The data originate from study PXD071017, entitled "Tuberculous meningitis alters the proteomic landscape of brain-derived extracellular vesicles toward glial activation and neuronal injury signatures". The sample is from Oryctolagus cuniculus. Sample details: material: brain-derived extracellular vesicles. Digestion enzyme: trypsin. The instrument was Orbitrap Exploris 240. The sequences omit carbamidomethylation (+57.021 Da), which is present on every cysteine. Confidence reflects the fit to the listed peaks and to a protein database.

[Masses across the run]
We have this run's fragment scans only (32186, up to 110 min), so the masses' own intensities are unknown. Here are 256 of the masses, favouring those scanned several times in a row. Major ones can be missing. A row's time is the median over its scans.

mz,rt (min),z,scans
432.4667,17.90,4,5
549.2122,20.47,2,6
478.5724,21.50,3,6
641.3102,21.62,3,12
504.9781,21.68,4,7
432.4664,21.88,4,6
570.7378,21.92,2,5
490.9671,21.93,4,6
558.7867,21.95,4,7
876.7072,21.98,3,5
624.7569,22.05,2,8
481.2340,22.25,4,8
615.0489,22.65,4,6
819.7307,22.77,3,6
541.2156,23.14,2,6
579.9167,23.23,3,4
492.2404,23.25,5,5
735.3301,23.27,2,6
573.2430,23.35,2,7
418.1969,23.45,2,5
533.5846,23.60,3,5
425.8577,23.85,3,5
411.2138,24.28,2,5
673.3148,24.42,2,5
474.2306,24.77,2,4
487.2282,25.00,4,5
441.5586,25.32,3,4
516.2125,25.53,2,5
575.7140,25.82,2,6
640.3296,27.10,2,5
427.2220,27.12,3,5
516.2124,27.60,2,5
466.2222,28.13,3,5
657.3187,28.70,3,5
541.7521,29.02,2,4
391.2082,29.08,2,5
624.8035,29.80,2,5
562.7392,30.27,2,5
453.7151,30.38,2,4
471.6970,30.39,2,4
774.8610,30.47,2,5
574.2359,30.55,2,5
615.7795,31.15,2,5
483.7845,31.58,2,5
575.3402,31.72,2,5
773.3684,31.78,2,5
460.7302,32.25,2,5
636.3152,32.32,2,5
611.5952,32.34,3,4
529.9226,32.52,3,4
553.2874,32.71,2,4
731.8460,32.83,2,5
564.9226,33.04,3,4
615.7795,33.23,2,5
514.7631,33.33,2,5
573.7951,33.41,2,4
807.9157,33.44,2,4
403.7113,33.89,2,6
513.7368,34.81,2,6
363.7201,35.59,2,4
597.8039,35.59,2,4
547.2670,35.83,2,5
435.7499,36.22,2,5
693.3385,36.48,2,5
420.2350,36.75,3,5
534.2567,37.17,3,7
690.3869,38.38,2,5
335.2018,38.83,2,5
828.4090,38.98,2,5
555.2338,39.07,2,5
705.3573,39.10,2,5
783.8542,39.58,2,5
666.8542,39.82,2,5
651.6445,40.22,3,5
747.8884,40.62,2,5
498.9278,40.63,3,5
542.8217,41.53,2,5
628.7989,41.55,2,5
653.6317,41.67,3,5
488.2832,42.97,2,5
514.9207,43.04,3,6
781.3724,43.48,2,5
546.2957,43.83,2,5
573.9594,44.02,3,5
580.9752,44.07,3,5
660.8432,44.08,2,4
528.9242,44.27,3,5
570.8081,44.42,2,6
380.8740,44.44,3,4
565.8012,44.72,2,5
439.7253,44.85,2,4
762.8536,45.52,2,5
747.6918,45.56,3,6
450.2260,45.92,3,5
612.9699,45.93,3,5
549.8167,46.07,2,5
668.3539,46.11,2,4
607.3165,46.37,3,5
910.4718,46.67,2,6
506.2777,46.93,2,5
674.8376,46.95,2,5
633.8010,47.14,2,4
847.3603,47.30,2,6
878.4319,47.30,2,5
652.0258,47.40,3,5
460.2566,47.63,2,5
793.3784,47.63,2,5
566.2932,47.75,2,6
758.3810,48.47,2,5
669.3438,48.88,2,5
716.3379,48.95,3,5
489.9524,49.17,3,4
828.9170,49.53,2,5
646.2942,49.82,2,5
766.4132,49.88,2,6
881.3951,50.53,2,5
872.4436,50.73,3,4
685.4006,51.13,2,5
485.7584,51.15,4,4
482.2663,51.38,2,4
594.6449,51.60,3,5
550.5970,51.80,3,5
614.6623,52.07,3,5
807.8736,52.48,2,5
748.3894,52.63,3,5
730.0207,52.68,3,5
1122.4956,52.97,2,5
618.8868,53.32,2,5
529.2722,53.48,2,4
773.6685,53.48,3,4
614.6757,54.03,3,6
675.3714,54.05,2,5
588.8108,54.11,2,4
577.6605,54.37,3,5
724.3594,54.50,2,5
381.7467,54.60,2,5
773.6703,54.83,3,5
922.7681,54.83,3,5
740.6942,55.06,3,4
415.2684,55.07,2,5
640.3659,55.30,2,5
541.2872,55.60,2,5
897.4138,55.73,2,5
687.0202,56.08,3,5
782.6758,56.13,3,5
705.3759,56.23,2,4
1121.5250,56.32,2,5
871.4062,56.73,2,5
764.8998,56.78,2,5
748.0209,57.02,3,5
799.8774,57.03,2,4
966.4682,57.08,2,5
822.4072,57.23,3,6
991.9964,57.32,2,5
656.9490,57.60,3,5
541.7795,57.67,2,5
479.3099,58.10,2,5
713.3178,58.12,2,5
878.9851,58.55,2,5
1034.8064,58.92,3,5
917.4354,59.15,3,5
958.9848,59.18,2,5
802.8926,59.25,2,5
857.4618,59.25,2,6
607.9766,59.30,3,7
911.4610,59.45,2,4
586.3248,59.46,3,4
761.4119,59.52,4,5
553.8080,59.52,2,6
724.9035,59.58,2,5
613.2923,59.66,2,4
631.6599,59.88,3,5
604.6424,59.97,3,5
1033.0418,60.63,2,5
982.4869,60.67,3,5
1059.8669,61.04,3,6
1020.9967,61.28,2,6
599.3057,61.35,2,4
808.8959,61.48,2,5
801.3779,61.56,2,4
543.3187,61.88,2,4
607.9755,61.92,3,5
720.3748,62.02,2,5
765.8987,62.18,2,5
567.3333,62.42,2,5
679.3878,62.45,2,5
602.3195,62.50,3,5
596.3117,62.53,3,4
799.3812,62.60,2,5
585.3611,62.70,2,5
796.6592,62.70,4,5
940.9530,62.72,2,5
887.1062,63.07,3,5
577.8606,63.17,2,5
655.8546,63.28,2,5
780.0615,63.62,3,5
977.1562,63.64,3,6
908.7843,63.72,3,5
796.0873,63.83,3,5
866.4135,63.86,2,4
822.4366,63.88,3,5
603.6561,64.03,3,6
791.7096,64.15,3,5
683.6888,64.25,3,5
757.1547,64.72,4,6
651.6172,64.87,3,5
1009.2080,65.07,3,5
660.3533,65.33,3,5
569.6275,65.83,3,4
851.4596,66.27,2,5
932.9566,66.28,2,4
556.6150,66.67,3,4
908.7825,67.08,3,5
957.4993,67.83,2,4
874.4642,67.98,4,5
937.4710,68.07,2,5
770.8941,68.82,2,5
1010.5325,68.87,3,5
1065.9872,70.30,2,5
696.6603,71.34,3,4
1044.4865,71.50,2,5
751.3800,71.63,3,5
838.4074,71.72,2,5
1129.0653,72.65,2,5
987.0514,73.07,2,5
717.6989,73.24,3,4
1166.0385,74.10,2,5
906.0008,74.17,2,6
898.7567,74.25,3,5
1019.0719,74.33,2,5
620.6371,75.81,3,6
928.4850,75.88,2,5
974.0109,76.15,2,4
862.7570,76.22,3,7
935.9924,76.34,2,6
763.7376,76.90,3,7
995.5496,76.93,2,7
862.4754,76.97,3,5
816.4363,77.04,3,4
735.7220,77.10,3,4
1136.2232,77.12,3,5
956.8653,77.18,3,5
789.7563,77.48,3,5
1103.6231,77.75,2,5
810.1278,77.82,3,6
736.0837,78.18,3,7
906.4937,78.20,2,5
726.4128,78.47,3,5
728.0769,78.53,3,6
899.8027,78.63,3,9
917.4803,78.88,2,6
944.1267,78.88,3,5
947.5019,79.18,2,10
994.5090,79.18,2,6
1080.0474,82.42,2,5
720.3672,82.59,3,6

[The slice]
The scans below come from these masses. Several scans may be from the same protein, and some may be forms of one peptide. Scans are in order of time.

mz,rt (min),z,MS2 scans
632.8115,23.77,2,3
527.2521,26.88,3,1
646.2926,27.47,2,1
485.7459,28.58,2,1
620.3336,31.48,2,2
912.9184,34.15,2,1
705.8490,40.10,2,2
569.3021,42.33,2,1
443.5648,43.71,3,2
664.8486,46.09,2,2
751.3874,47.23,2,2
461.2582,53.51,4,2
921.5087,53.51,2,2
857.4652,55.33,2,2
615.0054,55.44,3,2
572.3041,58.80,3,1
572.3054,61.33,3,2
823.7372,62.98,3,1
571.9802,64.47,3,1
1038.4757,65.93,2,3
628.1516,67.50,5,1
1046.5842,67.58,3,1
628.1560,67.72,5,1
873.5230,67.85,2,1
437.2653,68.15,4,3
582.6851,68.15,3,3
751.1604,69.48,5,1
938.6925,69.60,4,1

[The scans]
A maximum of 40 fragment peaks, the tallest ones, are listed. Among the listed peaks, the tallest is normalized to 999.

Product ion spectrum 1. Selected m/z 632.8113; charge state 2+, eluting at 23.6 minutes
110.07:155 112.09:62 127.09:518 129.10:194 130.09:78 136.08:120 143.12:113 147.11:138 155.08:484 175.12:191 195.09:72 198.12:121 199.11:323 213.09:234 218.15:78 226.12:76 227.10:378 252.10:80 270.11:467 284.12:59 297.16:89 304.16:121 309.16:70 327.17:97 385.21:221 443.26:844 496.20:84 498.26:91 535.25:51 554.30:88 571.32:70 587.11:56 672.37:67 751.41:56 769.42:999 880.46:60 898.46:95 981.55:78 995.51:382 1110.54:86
Proposed peptides:
* GPDPEPTQPGAAK (0.99)
From: Neural cell adhesion molecule 1 (NCAM1, G1SQI4)
Interpreted peaks: y1 (147.11), y2 (218.15), y5 (443.26), y6 (571.32), y7 (672.37), y8 (769.42), y8++ (385.21), y9 (898.46), y10 (995.51), y10++ (498.26), y11 (1110.54), b2 (155.08), b3 (270.11), b5 (496.20), y1-H2O (129.10), y1-NH3 (130.09), y6-NH3 (554.30), y8-H2O (751.41), y9-H2O (880.46), b3-H2O (252.10), a2 (127.09), int QP-CO (198.12), int PT (199.11), int PD (213.09), int QP (226.12), int PE (227.10), int PGAA (297.16), int PTQ-H2O (309.16), int PTQ (327.17)

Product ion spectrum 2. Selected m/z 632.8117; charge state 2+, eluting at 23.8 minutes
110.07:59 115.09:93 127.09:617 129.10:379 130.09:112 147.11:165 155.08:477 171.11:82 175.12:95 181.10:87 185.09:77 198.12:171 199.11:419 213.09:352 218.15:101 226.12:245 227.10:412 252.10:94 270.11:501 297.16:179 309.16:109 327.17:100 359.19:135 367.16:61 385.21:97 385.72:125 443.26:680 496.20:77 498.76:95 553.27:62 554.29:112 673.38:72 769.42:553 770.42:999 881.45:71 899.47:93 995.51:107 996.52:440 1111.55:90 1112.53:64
Same precursor as scan 1 and at about the same time. Recurring here: scan 1's b3, b5, y1, y2, y5, y8, y8++ and y10.
Proposed peptides:
* GPDPEPTQPGAAK (0.99)
From: Neural cell adhesion molecule 1 (NCAM1, G1SQI4)
Interpreted peaks: y1 (147.11), y2 (218.15), y5 (443.26), y8 (769.42), y8++ (385.21), y10 (995.51), b2 (155.08), b3 (270.11), b4 (367.16), b5 (496.20), y1-H2O (129.10), y1-NH3 (130.09), y6-NH3 (554.29), b3-H2O (252.10), a2 (127.09), int PT-CO (171.11), int PT-H2O (181.10), int PD-CO (185.09), int QP-CO (198.12), int PT (199.11), int PD (213.09), int QP (226.12), int PE (227.10), int PGAA (297.16), int PTQ-H2O (309.16), int PTQ (327.17)

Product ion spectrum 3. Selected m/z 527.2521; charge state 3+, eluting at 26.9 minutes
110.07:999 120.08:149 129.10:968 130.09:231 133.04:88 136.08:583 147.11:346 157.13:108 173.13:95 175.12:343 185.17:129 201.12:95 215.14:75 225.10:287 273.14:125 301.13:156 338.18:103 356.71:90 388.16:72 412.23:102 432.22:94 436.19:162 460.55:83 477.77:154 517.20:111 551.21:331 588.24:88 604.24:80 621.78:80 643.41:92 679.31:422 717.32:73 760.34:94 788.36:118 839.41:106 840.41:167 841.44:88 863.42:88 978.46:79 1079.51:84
Proposed peptides:
* LSHYTDAIKDCEK (0.99)
From: Small glutamine-rich tetratricopeptide repeat-containing protein beta (SGTB, G1SX57)
Interpreted peaks: y1 (147.11), y3 (436.19), y4 (551.21), y5 (679.31), y7 (863.42), y7++ (432.22), y8 (978.46), y9 (1079.51), y10++ (621.78), y11+++ (460.55), b2 (201.12), b3 (338.18), b6 (717.32), b7 (788.36), y1-H2O (129.10), y1-NH3 (130.09), a2 (173.13), int SH (225.10), int HY-CO (273.14), int HY (301.13), int SHY (388.16), int HYTD (517.20), imm H (110.07), imm C(cam) (133.04), imm Y (136.08)

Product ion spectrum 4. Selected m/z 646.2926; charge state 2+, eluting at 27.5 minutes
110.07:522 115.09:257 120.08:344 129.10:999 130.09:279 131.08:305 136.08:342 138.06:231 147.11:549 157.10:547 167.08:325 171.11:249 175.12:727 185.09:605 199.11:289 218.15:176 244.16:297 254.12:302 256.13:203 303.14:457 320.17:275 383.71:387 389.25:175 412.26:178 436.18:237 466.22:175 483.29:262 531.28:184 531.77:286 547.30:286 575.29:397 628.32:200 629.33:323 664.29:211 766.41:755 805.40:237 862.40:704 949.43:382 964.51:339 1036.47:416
Proposed peptides:
* SAPSSPTLDCEK (0.98)
From: Nuclear distribution protein nudE-like 1 (NDEL1, O46480)
Interpreted peaks: y1 (147.11), y3 (436.18), y5 (664.29), y7 (862.40), y8 (949.43), y9 (1036.47), b3 (256.13), y1-H2O (129.10), y1-NH3 (130.09), y8-H2O++ (466.22), a2 (131.08)

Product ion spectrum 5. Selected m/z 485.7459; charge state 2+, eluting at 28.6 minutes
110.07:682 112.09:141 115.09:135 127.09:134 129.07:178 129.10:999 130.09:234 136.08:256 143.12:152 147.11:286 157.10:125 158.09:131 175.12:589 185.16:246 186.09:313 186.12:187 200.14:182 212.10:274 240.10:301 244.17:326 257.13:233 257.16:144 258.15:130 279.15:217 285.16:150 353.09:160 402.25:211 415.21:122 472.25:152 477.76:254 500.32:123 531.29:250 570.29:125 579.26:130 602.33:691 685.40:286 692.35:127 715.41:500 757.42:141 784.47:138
Proposed peptides:
* (ac)-VHLSSEEK (0.99)
From: Hemoglobin subunit beta-1/2 (HBB1, P02057) (or a close relative)
Interpreted peaks: y1 (147.11), y5 (579.26), y6 (692.35), y7++ (415.21), b2 (279.15), y1-H2O (129.10), y1-NH3 (130.09), y2-H2O (258.15), imm H (110.07)

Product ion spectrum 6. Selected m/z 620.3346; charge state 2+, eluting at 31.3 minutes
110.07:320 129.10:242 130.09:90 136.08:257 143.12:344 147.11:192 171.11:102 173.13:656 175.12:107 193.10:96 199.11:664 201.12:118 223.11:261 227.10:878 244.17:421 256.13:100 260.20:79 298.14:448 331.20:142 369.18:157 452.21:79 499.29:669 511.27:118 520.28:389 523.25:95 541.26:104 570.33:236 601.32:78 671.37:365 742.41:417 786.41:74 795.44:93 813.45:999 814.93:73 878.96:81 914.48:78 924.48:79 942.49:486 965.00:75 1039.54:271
Proposed peptides:
* SLPEAATAPASPK (0.99)
From: Neural cell adhesion molecule 1 (NCAM1, G1SQI4)
Interpreted peaks: y1 (147.11), y2 (244.17), y3 (331.20), y5 (499.29), y6 (570.33), y7 (671.37), y8 (742.41), y9 (813.45), y10 (942.49), y11 (1039.54), y11++ (520.28), b2 (201.12), y1-H2O (129.10), y1-NH3 (130.09), y9-H2O (795.44), y10-H2O (924.48), y11-H2O++ (511.27), a2 (173.13), int PE-CO (199.11), int PE (227.10), int PAS (256.13), int PEA (298.14), int PEAA (369.18), int PEAATA (541.26)

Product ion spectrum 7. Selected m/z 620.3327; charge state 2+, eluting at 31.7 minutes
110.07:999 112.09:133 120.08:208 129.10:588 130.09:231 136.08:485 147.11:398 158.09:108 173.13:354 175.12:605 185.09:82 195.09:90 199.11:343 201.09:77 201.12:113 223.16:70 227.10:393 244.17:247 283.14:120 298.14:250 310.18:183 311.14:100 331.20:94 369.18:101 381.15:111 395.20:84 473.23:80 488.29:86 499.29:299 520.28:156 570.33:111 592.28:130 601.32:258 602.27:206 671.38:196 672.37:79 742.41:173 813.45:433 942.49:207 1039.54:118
The same precursor as scan 6 and at about the same time. Recurring here: scan 6's y5, y6, y7, y8, y9, y10, y11 and y11++.
Proposed peptides:
* SLPEAATAPASPK (0.99)
From: Neural cell adhesion molecule 1 (NCAM1, G1SQI4)
Interpreted peaks: y1 (147.11), y2 (244.17), y3 (331.20), y5 (499.29), y6 (570.33), y7 (671.38), y8 (742.41), y9 (813.45), y10 (942.49), y11 (1039.54), y11++ (520.28), b2 (201.12), y1-H2O (129.10), y1-NH3 (130.09), a2 (173.13), int PEA (298.14), int PEAA (369.18)

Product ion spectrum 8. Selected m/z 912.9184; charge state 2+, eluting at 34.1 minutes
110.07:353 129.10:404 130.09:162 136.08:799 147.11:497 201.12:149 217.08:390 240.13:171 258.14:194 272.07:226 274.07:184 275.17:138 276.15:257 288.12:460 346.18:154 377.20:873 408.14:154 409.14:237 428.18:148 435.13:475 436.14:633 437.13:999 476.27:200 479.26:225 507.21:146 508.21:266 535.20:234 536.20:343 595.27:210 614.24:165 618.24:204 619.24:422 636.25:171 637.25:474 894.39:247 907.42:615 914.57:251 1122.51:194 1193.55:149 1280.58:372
Proposed peptides:
* SEAASVSATNPSQGEDFK (0.90)
From: Neural cell adhesion molecule 1 (NCAM1, G1SQI4)
Interpreted peaks: y1 (147.11), y5 (595.27), y8 (907.42), y10 (1122.51), y11 (1193.55), y12 (1280.58), b2 (217.08), b3 (288.12), y1-H2O (129.10), y1-NH3 (130.09), b5-H2O (428.18), int ASV-H2O (240.13), int ASV (258.14), int PSQGED (614.24)

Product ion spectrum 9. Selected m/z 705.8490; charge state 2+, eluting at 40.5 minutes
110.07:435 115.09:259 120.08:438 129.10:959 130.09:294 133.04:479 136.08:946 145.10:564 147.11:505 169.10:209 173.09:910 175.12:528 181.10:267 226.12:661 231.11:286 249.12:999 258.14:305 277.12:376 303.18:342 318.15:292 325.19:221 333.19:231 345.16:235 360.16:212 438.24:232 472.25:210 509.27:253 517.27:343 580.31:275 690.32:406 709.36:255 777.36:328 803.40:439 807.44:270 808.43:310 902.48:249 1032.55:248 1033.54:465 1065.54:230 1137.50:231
Proposed peptides:
* EFTPQVQ(deam)AAYQK (0.85)
* EFTPQ(deam)VQAAYQK (0.10)
From: Hemoglobin subunit beta-1/2 (HBB1, P02057) (or a close relative)
Interpreted peaks (best match): y1 (147.11), y3 (438.24), y4 (509.27), y5 (580.31), y6 (709.36), y7 (808.43), y9 (1033.54), y9++ (517.27), b2 (277.12), y1-H2O (129.10), y1-NH3 (130.09), y2-NH3 (258.14), b3-H2O (360.16), a2 (249.12), int PQV (325.19), imm F (120.08), imm Y (136.08)

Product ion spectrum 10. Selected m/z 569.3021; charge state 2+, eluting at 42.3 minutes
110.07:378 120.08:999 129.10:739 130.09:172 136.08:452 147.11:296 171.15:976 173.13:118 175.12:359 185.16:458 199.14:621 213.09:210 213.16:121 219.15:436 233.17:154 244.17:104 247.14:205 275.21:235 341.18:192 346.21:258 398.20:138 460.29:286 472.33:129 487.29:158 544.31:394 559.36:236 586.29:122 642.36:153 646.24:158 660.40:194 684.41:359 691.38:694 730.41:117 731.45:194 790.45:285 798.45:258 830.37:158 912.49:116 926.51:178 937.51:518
Proposed peptides:
* AGPGGVGLPEQR (0.90)
From: Retroviral-like aspartic protease 1 (ASPRV1, G1TYM1)
Interpreted peaks: y1 (175.12), y5 (642.36), y7 (798.45), y9 (912.49)
Probably co-isolated: VVFVFGPDKK (2+, m/z 568.33): y1 (147.11), b2 (199.14), y2 (275.21), b3 (346.21), y4 (487.29), y5 (544.31), y6 (691.38), y7 (790.45), y8 (937.51)

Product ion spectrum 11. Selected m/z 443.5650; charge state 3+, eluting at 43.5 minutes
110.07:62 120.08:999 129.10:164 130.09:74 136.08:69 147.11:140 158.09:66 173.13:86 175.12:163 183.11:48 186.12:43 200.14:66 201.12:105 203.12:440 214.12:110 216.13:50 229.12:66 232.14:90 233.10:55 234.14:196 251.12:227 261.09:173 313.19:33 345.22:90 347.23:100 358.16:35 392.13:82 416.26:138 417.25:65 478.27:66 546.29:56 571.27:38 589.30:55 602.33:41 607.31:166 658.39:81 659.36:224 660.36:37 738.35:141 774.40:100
Proposed peptides:
* VNVEEVGGEALGR (0.99)
From: Hemoglobin subunit beta-1/2 (HBB1, P02057) (or a close relative)
Interpreted peaks: y1 (175.12), y2 (232.14), y3 (345.22), y4 (416.26), y6 (602.33), b2 (214.12), b3 (313.19), b5 (571.27), y1-NH3 (158.09), a2 (186.12)
Probably co-isolated: FMEMLSK (2+, m/z 443.21): y1 (147.11), y2 (234.14), y3 (347.23), y4 (478.27), y5 (607.31), y6 (738.35)

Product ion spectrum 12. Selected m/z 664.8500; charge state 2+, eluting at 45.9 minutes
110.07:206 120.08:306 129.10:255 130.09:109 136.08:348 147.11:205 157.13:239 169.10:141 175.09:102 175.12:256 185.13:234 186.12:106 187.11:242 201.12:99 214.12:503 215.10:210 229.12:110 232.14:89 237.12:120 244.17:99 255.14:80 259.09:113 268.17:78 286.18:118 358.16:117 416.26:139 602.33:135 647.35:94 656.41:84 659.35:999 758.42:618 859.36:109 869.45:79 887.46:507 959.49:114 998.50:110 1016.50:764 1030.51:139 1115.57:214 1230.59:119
Same neutral mass as scan 11, in a different charge state, but 2 min later. The peaks in common include scan 11's b2, y1, y2, y4 and y6.
Proposed peptides:
* VNVEEVGGEALGR (0.90)
From: Hemoglobin subunit beta-1/2 (HBB1, P02057) (or a close relative)
Interpreted peaks: y1 (175.12), y2 (232.14), y4 (416.26), y6 (602.33), y7 (659.35), y8 (758.42), y9 (887.46), y10 (1016.50), y11 (1115.57), b2 (214.12), y9-H2O (869.45), y10-H2O (998.50), a2 (186.12), int AL-CO (157.13), int AL (185.13), int VE-CO (201.12), int VE (229.12), int EE (259.09), int VEE (358.16)

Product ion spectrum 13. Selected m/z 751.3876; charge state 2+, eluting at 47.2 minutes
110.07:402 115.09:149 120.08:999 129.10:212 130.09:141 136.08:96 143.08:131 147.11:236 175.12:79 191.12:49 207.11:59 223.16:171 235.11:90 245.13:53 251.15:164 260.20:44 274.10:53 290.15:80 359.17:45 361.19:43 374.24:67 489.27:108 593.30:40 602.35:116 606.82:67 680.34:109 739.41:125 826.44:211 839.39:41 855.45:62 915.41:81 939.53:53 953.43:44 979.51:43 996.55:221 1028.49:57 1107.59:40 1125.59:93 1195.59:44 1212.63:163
Proposed peptides:
* AAFSEGLSHLDNLK (0.99)
From: Hemoglobin subunit beta-1/2 (HBB1, P02057) (or a close relative)
Interpreted peaks: y1 (147.11), y2 (260.20), y3 (374.24), y4 (489.27), y5 (602.35), y6 (739.41), y7 (826.44), y8 (939.53), y9 (996.55), y10 (1125.59), y11 (1212.63), y11++ (606.82), y12++ (680.34), b2 (143.08), b3 (290.15), y1-H2O (129.10), y1-NH3 (130.09), y9-NH3 (979.51), y10-H2O (1107.59), y11-NH3 (1195.59), a2 (115.09), int FS-CO (207.11), int HL-CO (223.16), int FS (235.11), int HL (251.15), int SEG (274.10), imm H (110.07), imm F (120.08)

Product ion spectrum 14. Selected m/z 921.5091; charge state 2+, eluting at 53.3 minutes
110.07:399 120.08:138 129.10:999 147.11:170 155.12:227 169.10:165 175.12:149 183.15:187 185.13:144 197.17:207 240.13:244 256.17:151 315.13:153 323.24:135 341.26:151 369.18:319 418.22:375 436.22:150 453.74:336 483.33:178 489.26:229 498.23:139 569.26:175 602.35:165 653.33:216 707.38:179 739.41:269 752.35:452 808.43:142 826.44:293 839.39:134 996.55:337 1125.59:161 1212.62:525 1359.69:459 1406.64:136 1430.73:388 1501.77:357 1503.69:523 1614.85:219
Compared with scan 13, the neutral mass is about 340.24 Da heavier. Recurring here: scan 13's y1, y4, y5, y6, y7, y9, y10 and y11. Shifted by that mass: scan 13's b2 to 483.33 (b5 here).
Proposed peptides:
* KVLAAFSEGLSHLDNLK (0.99)
From: Hemoglobin subunit beta-1/2 (HBB1, P02057) (or a close relative)
Interpreted peaks: y1 (147.11), y4 (489.26), y5 (602.35), y6 (739.41), y7 (826.44), y9 (996.55), y10 (1125.59), y11 (1212.62), y12 (1359.69), y13 (1430.73), y14 (1501.77), y15 (1614.85), b3 (341.26), b5 (483.33), y1-H2O (129.10), y7-H2O (808.43), b3-H2O (323.24), int LA (185.13), int LAA (256.17), imm H (110.07), imm F (120.08)

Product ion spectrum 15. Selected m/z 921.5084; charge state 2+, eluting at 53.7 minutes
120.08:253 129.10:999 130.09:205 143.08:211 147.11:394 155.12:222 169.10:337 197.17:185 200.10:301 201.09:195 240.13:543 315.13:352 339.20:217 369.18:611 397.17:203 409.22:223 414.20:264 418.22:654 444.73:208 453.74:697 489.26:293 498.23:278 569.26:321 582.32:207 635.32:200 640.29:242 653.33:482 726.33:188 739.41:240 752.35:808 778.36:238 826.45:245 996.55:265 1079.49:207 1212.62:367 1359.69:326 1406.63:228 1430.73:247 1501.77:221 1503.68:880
Same precursor as scan 14 and at about the same time. The peaks in common include scan 14's y4, y6, y7, y9, y11, y12, y13 and y14.
Proposed peptides:
* KVLAAFSEGLSHLDNLK (0.99)
From: Hemoglobin subunit beta-1/2 (HBB1, P02057) (or a close relative)
Interpreted peaks: y1 (147.11), y4 (489.26), y6 (739.41), y7 (826.45), y9 (996.55), y11 (1212.62), y12 (1359.69), y13 (1430.73), y14 (1501.77), y1-H2O (129.10), y1-NH3 (130.09), imm F (120.08)
Probably co-isolated: QADVPAAVTAAAATTPAAEEAAAQPPTETAESSQAEEK (4+, m/z 920.94): b2 (200.10), b3 (315.13), b4 (414.20), y7 (778.36), y10 (1079.49), y13 (1406.63), y14 (1503.68)

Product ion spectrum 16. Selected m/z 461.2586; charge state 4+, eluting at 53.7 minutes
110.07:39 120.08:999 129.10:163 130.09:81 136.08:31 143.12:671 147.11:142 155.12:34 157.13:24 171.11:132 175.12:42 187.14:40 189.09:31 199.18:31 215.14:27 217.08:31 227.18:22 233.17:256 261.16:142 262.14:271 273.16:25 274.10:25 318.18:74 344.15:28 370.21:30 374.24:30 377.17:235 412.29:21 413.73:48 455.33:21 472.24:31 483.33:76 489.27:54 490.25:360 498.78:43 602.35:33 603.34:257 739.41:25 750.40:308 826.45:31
The same neutral mass as scan 14, in a different charge state and at about the same time. Shared peaks include scan 14's b5, y1, y4, y5, y6 and y7.
Proposed peptides:
* KVLAAFSEGLSHLDNLK (0.99)
From: Hemoglobin subunit beta-1/2 (HBB1, P02057) (or a close relative)
Interpreted peaks: y1 (147.11), y3 (374.24), y4 (489.27), y5 (602.35), y6 (739.41), y6++ (370.21), y7 (826.45), y7++ (413.73), y9++ (498.78), b4 (412.29), b5 (483.33), y1-H2O (129.10), y1-NH3 (130.09), y4-NH3 (472.24), b5-H2O++ (233.17), a5 (455.33), int SEG (274.10), imm H (110.07), imm F (120.08)
Probably co-isolated: GLFIIDDK (2+, m/z 460.76): b2 (171.11), y2 (262.14), b3 (318.18), y3 (377.17), y4 (490.25), y5 (603.34), y6 (750.40)

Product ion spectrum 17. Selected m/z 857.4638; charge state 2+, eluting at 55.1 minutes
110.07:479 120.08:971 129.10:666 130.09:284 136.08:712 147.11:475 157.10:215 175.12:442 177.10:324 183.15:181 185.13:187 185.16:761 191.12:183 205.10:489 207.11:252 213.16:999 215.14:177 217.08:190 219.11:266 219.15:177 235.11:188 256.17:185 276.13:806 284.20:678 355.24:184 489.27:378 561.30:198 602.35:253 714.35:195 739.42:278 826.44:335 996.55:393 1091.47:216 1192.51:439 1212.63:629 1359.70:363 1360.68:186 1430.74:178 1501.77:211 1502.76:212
Compared with scan 15, the neutral mass is about 128.09 Da lighter. The peaks in common include that scan's y4, y6, y7, y9, y11, y12, y13 and y14.
Proposed peptides:
* VLAAFSEGLSHLDNLK (0.99)
From: Hemoglobin subunit beta-1/2 (HBB1, P02057) (or a close relative)
Interpreted peaks: y1 (147.11), y4 (489.27), y5 (602.35), y6 (739.42), y7 (826.44), y9 (996.55), y11 (1212.63), y12 (1359.70), y13 (1430.74), y14 (1501.77), b2 (213.16), b3 (284.20), b4 (355.24), y1-H2O (129.10), y1-NH3 (130.09), a2 (185.16), int LA (185.13), int AF-CO (191.12), int FS-CO (207.11), int SE (217.08), int AF (219.11), int FS (235.11), int LAA (256.17), imm H (110.07), imm F (120.08), y14 isotope (1502.76)
Probably co-isolated: GFAFVTFDDHDTVDK (2+, m/z 857.39): b2 (205.10), b3 (276.13), y6 (714.35), y9 (1091.47), y10 (1192.51)

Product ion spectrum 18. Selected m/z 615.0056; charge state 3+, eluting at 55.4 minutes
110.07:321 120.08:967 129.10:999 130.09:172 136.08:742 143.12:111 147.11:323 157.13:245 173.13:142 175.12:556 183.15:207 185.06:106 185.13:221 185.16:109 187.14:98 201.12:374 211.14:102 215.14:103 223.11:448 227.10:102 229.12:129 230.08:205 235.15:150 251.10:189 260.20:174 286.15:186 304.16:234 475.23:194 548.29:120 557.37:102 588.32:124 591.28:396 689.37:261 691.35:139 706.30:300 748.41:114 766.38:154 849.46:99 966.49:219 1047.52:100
Proposed peptides:
* KVLAAFSEGLSHLDN(deam)LK (0.35)
* KVLAAFSEGLSHLDNLK selected as M+1 (0.15)
From: Hemoglobin subunit beta-1/2 (HBB1, P02057) (or a close relative), if the peptide is right
Interpreted peaks (best match): y1 (147.11), y2 (260.20), y1-H2O (129.10), y1-NH3 (130.09), b2-NH3 (211.14), imm H (110.07), imm F (120.08)

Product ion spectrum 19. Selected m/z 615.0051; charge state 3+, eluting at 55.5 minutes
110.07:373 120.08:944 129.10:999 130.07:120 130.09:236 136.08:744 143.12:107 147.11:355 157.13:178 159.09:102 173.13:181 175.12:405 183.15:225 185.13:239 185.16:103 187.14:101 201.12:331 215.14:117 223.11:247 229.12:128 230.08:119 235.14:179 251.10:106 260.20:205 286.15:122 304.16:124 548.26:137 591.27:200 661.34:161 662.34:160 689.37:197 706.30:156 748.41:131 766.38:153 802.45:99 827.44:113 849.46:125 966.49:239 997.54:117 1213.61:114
Relative to scan 14, this peptide measures about 0.99 Da heavier. Recurring here: that scan's y1. Shifted by that mass: scan 14's y9 to 997.54, y11 to 1213.61.
Proposed peptides:
* KVLAAFSEGLSHLDN(deam)LK (0.85)
From: Hemoglobin subunit beta-1/2 (HBB1, P02057) (or a close relative)
Interpreted peaks: y1 (147.11), y2 (260.20), y9 (997.54), y11 (1213.61), y1-H2O (129.10), y1-NH3 (130.09), imm H (110.07), imm F (120.08)

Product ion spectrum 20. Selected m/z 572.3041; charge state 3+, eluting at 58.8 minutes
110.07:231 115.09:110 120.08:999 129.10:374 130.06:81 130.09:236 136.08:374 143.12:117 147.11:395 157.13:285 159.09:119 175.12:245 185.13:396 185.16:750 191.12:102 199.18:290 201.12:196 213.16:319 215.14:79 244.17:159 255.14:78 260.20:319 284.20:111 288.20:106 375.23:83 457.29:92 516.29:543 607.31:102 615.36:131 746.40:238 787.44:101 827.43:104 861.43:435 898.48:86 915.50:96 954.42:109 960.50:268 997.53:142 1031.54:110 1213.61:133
Relative to scan 17, this peptide measures about 0.98 Da heavier. Recurring here: that scan's b2, b3 and y1. Moved by the same mass: that scan's y7 to 827.43, y9 to 997.53, y11 to 1213.61.
Proposed peptides:
* VLAAFSEGLSHLDN(deam)LK (0.98)
From: Hemoglobin subunit beta-1/2 (HBB1, P02057) (or a close relative)
Interpreted peaks: y1 (147.11), y2 (260.20), y3 (375.23), y7 (827.43), y9 (997.53), y11 (1213.61), y11++ (607.31), b2 (213.16), b3 (284.20), y1-H2O (129.10), y1-NH3 (130.09), a2 (185.16), int LA-CO (157.13), int LA (185.13), int LS (201.12), imm H (110.07), imm F (120.08)

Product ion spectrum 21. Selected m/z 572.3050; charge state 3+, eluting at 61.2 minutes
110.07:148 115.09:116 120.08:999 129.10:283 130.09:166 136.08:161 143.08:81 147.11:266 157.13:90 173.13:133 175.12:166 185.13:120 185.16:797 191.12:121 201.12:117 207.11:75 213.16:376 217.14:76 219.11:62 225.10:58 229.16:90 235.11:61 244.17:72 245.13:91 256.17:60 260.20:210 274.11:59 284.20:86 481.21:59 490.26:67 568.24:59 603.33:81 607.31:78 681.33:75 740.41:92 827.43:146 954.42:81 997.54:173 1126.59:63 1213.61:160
Same precursor as scan 20, but 2 min later. Shared peaks include scan 20's b2, b3, y1, y2, y7, y9, y11 and y11++.
Proposed peptides:
* VLAAFSEGLSHLDN(deam)LK (0.98)
From: Hemoglobin subunit beta-1/2 (HBB1, P02057) (or a close relative)
Interpreted peaks: y1 (147.11), y2 (260.20), y4 (490.26), y5 (603.33), y6 (740.41), y7 (827.43), y9 (997.54), y10 (1126.59), y11 (1213.61), y11++ (607.31), b2 (213.16), b3 (284.20), y1-H2O (129.10), y1-NH3 (130.09), a2 (185.16), int AA-CO (115.09), int AA (143.08), int LS-CO (173.13), int AF-CO (191.12), int LS (201.12), int FS-CO (207.11), int AF (219.11), int SH (225.10), int FS (235.11), int LAA (256.17), int SEG (274.11), int HLDN(deam) (481.21), imm H (110.07), imm F (120.08)

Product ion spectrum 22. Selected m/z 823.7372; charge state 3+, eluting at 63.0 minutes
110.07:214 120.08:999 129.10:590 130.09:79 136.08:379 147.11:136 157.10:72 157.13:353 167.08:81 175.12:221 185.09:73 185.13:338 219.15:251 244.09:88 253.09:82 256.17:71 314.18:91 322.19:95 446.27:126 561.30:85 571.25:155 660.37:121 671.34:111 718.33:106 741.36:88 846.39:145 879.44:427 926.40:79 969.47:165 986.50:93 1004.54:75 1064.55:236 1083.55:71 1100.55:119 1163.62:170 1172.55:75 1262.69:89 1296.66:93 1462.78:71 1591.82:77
Proposed peptides:
* ALEYACGIEAEVVGKPSPEFFR (0.90)
From: Phospholysine phosphohistidine inorganic pyrophosphate phosphatase (LHPP, G1SWS5)
Interpreted peaks: y1 (175.12), y2 (322.19), y7 (879.44), y9 (1064.55), y10 (1163.62), y11 (1262.69), y13 (1462.78), y14 (1591.82), b2 (185.13), b3 (314.18), a2 (157.13), int VG-CO (129.10), int VG (157.10), int PS-H2O (167.08), int PS (185.09), int VVG (256.17), imm F (120.08), imm Y (136.08)
Probably co-isolated: FVDGLMIHSGDPVNYYVDTAVR (3+, m/z 823.40): y4 (446.27), y5 (561.30), y8 (986.50), y9 (1100.55), y11 (1296.66)

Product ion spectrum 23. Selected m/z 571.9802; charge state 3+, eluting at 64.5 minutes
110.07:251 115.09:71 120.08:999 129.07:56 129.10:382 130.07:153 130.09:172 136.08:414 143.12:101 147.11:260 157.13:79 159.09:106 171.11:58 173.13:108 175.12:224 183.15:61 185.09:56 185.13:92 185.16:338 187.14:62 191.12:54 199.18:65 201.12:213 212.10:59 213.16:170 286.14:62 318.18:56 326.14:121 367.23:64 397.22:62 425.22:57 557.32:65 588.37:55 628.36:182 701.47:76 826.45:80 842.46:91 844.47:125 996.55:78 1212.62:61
Same neutral mass as scan 17, at another charge, but 9 min later. Recurring here: that scan's b2, y1, y7, y9 and y11.
Proposed peptides:
* VLAAFSEGLSHLDNLK (0.90)
From: Hemoglobin subunit beta-1/2 (HBB1, P02057) (or a close relative)
Interpreted peaks: y1 (147.11), y7 (826.45), y9 (996.55), y11 (1212.62), b2 (213.16), y1-H2O (129.10), y1-NH3 (130.09), a2 (185.16), int GL-CO (143.12), int LA-CO (157.13), int GL (171.11), int LS-CO (173.13), int LA (185.13), int LS (201.12), imm H (110.07), imm F (120.08)

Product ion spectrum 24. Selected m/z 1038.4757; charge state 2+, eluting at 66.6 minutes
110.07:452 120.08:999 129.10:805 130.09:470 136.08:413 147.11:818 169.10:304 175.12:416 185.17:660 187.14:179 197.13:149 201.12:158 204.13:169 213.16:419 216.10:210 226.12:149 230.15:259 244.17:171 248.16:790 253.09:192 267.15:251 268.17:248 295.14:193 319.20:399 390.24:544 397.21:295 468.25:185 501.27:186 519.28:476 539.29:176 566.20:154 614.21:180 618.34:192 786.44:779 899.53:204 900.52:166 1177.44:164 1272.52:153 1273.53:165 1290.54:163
Proposed peptides: unknown

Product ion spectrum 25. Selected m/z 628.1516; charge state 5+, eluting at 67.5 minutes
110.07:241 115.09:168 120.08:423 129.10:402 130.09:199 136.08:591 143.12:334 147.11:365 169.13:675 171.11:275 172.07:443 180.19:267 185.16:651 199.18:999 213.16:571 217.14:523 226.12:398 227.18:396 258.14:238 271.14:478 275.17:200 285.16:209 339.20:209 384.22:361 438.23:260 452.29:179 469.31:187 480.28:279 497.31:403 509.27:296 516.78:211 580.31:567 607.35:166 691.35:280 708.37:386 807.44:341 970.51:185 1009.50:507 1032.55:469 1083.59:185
Compared with scan 9, this peptide measures about 1726.04 Da heavier. Recurring here: that scan's y1, y3, y4 and y5.
Proposed peptides:
* LLGNVLVIVLSHHFGKEFTPQVQAAYQK (0.90)
From: Hemoglobin subunit beta-1/2 (HBB1, P02057) (or a close relative)
Interpreted peaks: y1 (147.11), y2 (275.17), y3 (438.23), y4 (509.27), y5 (580.31), y6 (708.37), y7 (807.44), y9 (1032.55), y9++ (516.78), b2 (227.18), b5 (497.31), y1-H2O (129.10), y1-NH3 (130.09), y2-NH3 (258.14), y6-NH3 (691.35), b5-NH3 (480.28), a2 (199.18), a5 (469.31), int LG-CO (143.12), int LG (171.11), int GN (172.07), int VL-CO (185.16), int VL (213.16), int PQ (226.12), int GNV (271.14), int LGN (285.16), int LGNV (384.22), imm H (110.07), imm F (120.08), imm Y (136.08)

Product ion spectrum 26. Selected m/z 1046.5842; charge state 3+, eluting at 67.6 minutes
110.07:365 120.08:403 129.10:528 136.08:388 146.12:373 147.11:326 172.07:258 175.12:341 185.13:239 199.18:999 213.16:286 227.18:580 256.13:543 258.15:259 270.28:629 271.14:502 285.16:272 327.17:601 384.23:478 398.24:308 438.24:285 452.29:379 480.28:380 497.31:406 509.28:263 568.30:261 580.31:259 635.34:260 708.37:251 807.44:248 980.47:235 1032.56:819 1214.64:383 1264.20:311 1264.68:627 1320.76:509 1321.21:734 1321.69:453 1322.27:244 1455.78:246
Proposed peptides:
* LLGNVLVIVLSHHFGKEFTPQVQAAYQK selected as M+1 (0.90)
From: Hemoglobin subunit beta-1/2 (HBB1, P02057) (or a close relative)
Interpreted peaks: y1 (147.11), y3 (438.24), y4 (509.28), y5 (580.31), y6 (708.37), y7 (807.44), y9 (1032.56), y21++ (1214.64), y26++ (1455.78), b2 (227.18), b4 (398.24), b5 (497.31), y1-H2O (129.10), y2-NH3 (258.15), b5-NH3 (480.28), a2 (199.18), int GN (172.07), int VL (213.16), int GNV (271.14), int LGN (285.16), int TPQ (327.17), int LGNV (384.23), imm H (110.07), imm F (120.08), imm Y (136.08)

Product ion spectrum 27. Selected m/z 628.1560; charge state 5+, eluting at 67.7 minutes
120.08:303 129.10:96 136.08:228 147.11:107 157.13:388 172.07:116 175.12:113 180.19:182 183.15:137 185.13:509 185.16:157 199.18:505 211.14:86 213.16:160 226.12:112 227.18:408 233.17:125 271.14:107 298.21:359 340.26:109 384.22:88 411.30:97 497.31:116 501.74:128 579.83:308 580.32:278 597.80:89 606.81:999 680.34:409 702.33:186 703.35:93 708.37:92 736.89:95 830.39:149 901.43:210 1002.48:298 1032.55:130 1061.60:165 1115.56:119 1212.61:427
Same precursor as scan 25 and at about the same time. Recurring here: that scan's b2, b5, y1, y6 and y9.
Proposed peptides:
* LLGNVLVIVLSHHFGKEFTPQVQAAYQK (0.60)
From: Hemoglobin subunit beta-1/2 (HBB1, P02057) (or a close relative), if the peptide is right
Interpreted peaks: y1 (147.11), y6 (708.37), y9 (1032.55), b2 (227.18), b5 (497.31), y1-H2O (129.10), a2 (199.18), int GNV (271.14), int LGNV (384.22), imm F (120.08), imm Y (136.08)

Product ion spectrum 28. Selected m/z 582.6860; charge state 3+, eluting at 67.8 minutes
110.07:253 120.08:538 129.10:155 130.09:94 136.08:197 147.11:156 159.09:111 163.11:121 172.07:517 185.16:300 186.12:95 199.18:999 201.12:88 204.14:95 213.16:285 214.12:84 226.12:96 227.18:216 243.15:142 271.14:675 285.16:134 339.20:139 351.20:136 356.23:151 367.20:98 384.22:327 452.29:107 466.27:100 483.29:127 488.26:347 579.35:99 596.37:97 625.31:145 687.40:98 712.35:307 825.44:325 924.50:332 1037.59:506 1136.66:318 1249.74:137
Proposed peptides:
* LLGNVLVIVLSHHFGK (0.99)
From: Hemoglobin subunit beta-1/2 (HBB1, P02057) (or a close relative)
Interpreted peaks: y1 (147.11), y2 (204.14), y3 (351.20), y4 (488.26), y6 (712.35), y7 (825.44), y8 (924.50), y9 (1037.59), y10 (1136.66), y11 (1249.74), b2 (227.18), y1-H2O (129.10), y1-NH3 (130.09), y2-H2O (186.12), a2 (199.18), int GN (172.07), int VL-CO (185.16), int LS (201.12), int VL (213.16), int NV (214.12), int GNV (271.14), int LGNV (384.22), imm H (110.07), imm F (120.08)

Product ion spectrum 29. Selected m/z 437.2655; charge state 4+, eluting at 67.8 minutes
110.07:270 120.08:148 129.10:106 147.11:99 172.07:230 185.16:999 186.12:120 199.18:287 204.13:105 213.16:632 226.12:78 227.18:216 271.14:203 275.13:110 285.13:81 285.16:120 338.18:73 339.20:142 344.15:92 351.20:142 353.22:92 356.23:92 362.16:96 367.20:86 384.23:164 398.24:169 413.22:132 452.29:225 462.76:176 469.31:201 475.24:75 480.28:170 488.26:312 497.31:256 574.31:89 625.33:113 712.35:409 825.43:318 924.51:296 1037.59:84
Same neutral mass as scan 28, in a different charge state and at about the same time. Shared peaks include that scan's y1, y2, y3, y4, y6, y7, y8 and y9.
Proposed peptides:
* LLGNVLVIVLSHHFGK (0.99)
From: Hemoglobin subunit beta-1/2 (HBB1, P02057) (or a close relative)
Interpreted peaks: y1 (147.11), y2 (204.13), y3 (351.20), y4 (488.26), y5 (625.33), y6 (712.35), y7 (825.43), y7++ (413.22), y8 (924.51), y8++ (462.76), y9 (1037.59), b2 (227.18), b4 (398.24), b5 (497.31), y1-H2O (129.10), y2-H2O (186.12), b5-NH3 (480.28), a2 (199.18), a5 (469.31), int GN (172.07), int VL-CO (185.16), int VL (213.16), int GNV (271.14), int HH (275.13), int HF (285.13), int LGN (285.16), int LSH (338.18), int SHH-H2O (344.15), int SHH (362.16), int LGNV (384.23), int LSHH (475.24), imm H (110.07), imm F (120.08)

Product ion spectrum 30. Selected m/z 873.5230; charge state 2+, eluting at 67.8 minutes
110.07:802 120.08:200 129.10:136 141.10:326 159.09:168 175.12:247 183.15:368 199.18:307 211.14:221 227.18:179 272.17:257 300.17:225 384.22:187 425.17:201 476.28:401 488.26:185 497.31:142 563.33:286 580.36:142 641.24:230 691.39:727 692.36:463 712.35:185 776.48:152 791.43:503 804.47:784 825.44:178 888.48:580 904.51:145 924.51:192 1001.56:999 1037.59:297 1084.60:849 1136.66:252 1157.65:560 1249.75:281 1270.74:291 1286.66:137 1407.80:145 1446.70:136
The same neutral mass as scan 29, in a different charge state and at about the same time. Recurring here: that scan's b2, b5, y4, y6, y7, y8 and y9.
Proposed peptides:
* LLGNVLVIVLSHHFGK (0.99)
From: Hemoglobin subunit beta-1/2 (HBB1, P02057) (or a close relative)
Interpreted peaks: y4 (488.26), y6 (712.35), y7 (825.44), y8 (924.51), y9 (1037.59), y10 (1136.66), y11 (1249.75), b2 (227.18), b5 (497.31), y1-H2O (129.10), a2 (199.18), int LGNV (384.22), imm H (110.07), imm F (120.08)
Probably co-isolated: LIQHAQIPPDDSEIITNMAHLGVPIVTDSTLR (4+, m/z 874.46): y1 (175.12), y4 (476.28), b5 (563.33), b6 (691.39), y7 (791.43), b7 (804.47), y8 (904.51), y9 (1001.56), y11 (1157.65), y12 (1270.74), y13 (1407.80)

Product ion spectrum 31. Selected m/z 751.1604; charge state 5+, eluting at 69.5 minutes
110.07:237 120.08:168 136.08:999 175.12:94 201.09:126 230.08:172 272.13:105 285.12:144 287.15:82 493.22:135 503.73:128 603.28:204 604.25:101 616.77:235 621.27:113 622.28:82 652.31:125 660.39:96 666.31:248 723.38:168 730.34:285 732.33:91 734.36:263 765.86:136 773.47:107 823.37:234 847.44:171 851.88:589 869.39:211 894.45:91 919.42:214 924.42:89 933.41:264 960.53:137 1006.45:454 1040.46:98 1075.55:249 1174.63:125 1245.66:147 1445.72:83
Proposed peptides:
* FRPSDEHHPEVQADGYVDNLAEAVDLLLQHAHE (0.99)
From: Phospholysine phosphohistidine inorganic pyrophosphate phosphatase (LHPP, G1SWS5)
Interpreted peaks: y2 (285.12), y4 (493.22), y5 (621.27), y6 (734.36), y7 (847.44), y8 (960.53), y9 (1075.55), y10 (1174.63), y11 (1245.66), y13 (1445.72), y13++ (723.38), y16++ (894.45), b5 (603.28), b6 (732.33), b7 (869.39), b8 (1006.45), b8++ (503.73), b10++ (616.77), b11++ (666.31), b12++ (730.34), b13++ (765.86), b14++ (823.37), b15++ (851.88), b16++ (933.41), b18++ (1040.46), y5-NH3 (604.25), b2-NH3 (287.15), b16-H2O++ (924.42), int AE (201.09), int DN (230.08), int AEA (272.13), imm H (110.07), imm F (120.08), imm Y (136.08)

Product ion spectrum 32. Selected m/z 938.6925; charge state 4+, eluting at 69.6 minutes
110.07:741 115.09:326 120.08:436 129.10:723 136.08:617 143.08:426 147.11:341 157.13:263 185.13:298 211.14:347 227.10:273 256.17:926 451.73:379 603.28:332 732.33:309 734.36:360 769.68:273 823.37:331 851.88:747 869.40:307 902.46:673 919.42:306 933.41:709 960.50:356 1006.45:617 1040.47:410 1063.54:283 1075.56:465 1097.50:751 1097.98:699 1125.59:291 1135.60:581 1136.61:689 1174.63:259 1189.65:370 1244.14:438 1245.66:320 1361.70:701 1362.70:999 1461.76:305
The same neutral mass as scan 31, at another charge and at about the same time. The peaks in common include that scan's b14++, b15++, b16++, b18++, y6, y9, y10 and y11.
Proposed peptides:
* FRPSDEHHPEVQADGYVDNLAEAVDLLLQHAHE (0.90)
From: Phospholysine phosphohistidine inorganic pyrophosphate phosphatase (LHPP, G1SWS5)
Interpreted peaks: y6 (734.36), y9 (1075.56), y10 (1174.63), y11 (1245.66), b5 (603.28), b6 (732.33), b7 (869.40), b8 (1006.45), b14++ (823.37), b15++ (851.88), b16++ (933.41), b18++ (1040.47), b19++ (1097.50), b20+++ (769.68), int LA-CO (157.13), int LA (185.13), int PE (227.10), imm H (110.07), imm F (120.08), imm Y (136.08)

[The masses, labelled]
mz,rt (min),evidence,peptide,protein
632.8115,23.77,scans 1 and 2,GPDPEPTQPGAAK,NCAM1
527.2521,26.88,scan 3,LSHYTDAIKDCEK,SGTB
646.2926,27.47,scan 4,SAPSSPTLDCEK,NDEL1
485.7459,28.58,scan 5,(ac)-VHLSSEEK,HBB1 (or a close relative)
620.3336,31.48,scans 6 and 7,SLPEAATAPASPK,NCAM1
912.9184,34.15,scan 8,SEAASVSATNPSQGEDFK,NCAM1
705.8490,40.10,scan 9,EFTPQVQ(deam)AAYQK (site uncertain),HBB1 (or a close relative)
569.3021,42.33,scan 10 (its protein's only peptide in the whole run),AGPGGVGLPEQR,ASPRV1 (rests on one peptide)
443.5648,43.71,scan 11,VNVEEVGGEALGR,HBB1 (or a close relative)
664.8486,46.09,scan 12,VNVEEVGGEALGR,HBB1 (or a close relative)
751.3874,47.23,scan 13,AAFSEGLSHLDNLK,HBB1 (or a close relative)
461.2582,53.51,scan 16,KVLAAFSEGLSHLDNLK,HBB1 (or a close relative)
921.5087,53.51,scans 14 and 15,KVLAAFSEGLSHLDNLK,HBB1 (or a close relative)
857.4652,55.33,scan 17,VLAAFSEGLSHLDNLK,HBB1 (or a close relative)
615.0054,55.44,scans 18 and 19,KVLAAFSEGLSHLDN(deam)LK,HBB1 (or a close relative)
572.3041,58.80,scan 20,VLAAFSEGLSHLDN(deam)LK,HBB1 (or a close relative)
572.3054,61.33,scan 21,VLAAFSEGLSHLDN(deam)LK,HBB1 (or a close relative)
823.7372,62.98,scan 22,ALEYACGIEAEVVGKPSPEFFR,LHPP
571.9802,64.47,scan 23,VLAAFSEGLSHLDNLK,HBB1 (or a close relative)
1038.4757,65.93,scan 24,no label,-
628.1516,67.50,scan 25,LLGNVLVIVLSHHFGKEFTPQVQAAYQK,HBB1 (or a close relative)
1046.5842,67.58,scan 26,LLGNVLVIVLSHHFGKEFTPQVQAAYQK selected as M+1,HBB1 (or a close relative)
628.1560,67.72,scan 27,LLGNVLVIVLSHHFGKEFTPQVQAAYQK (uncertain),"HBB1 (or a close relative), if the peptide is right"
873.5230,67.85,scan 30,LLGNVLVIVLSHHFGK,HBB1 (or a close relative)
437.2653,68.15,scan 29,LLGNVLVIVLSHHFGK,HBB1 (or a close relative)
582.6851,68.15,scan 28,LLGNVLVIVLSHHFGK,HBB1 (or a close relative)
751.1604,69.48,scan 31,FRPSDEHHPEVQADGYVDNLAEAVDLLLQHAHE,LHPP
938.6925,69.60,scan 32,FRPSDEHHPEVQADGYVDNLAEAVDLLLQHAHE,LHPP

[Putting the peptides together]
- Scans 1, 2, 6, 7 and 8: 3 peptides of Neural cell adhesion molecule 1 (NCAM1, G1SQI4). These scans cover residues 985-1028 of its 1121 residues.
- Scans 5, 9, 11, 12, 13, 14, 15, 16, 17, 19, 20, 21, 23, 25, 26, 28, 29 and 30: 8 peptides of Hemoglobin subunit beta-1/2 (HBB1, P02057). These scans cover residues 2-9, 19-31, 67-83 and 106-133 of its 147 residues. Scans 18 and 27 may belong here too.
- Scans 22, 31 and 32: 2 peptides of Phospholysine phosphohistidine inorganic pyrophosphate phosphatase (LHPP, G1SWS5). These scans cover residues 175-196 and 238-270 of its 270 residues.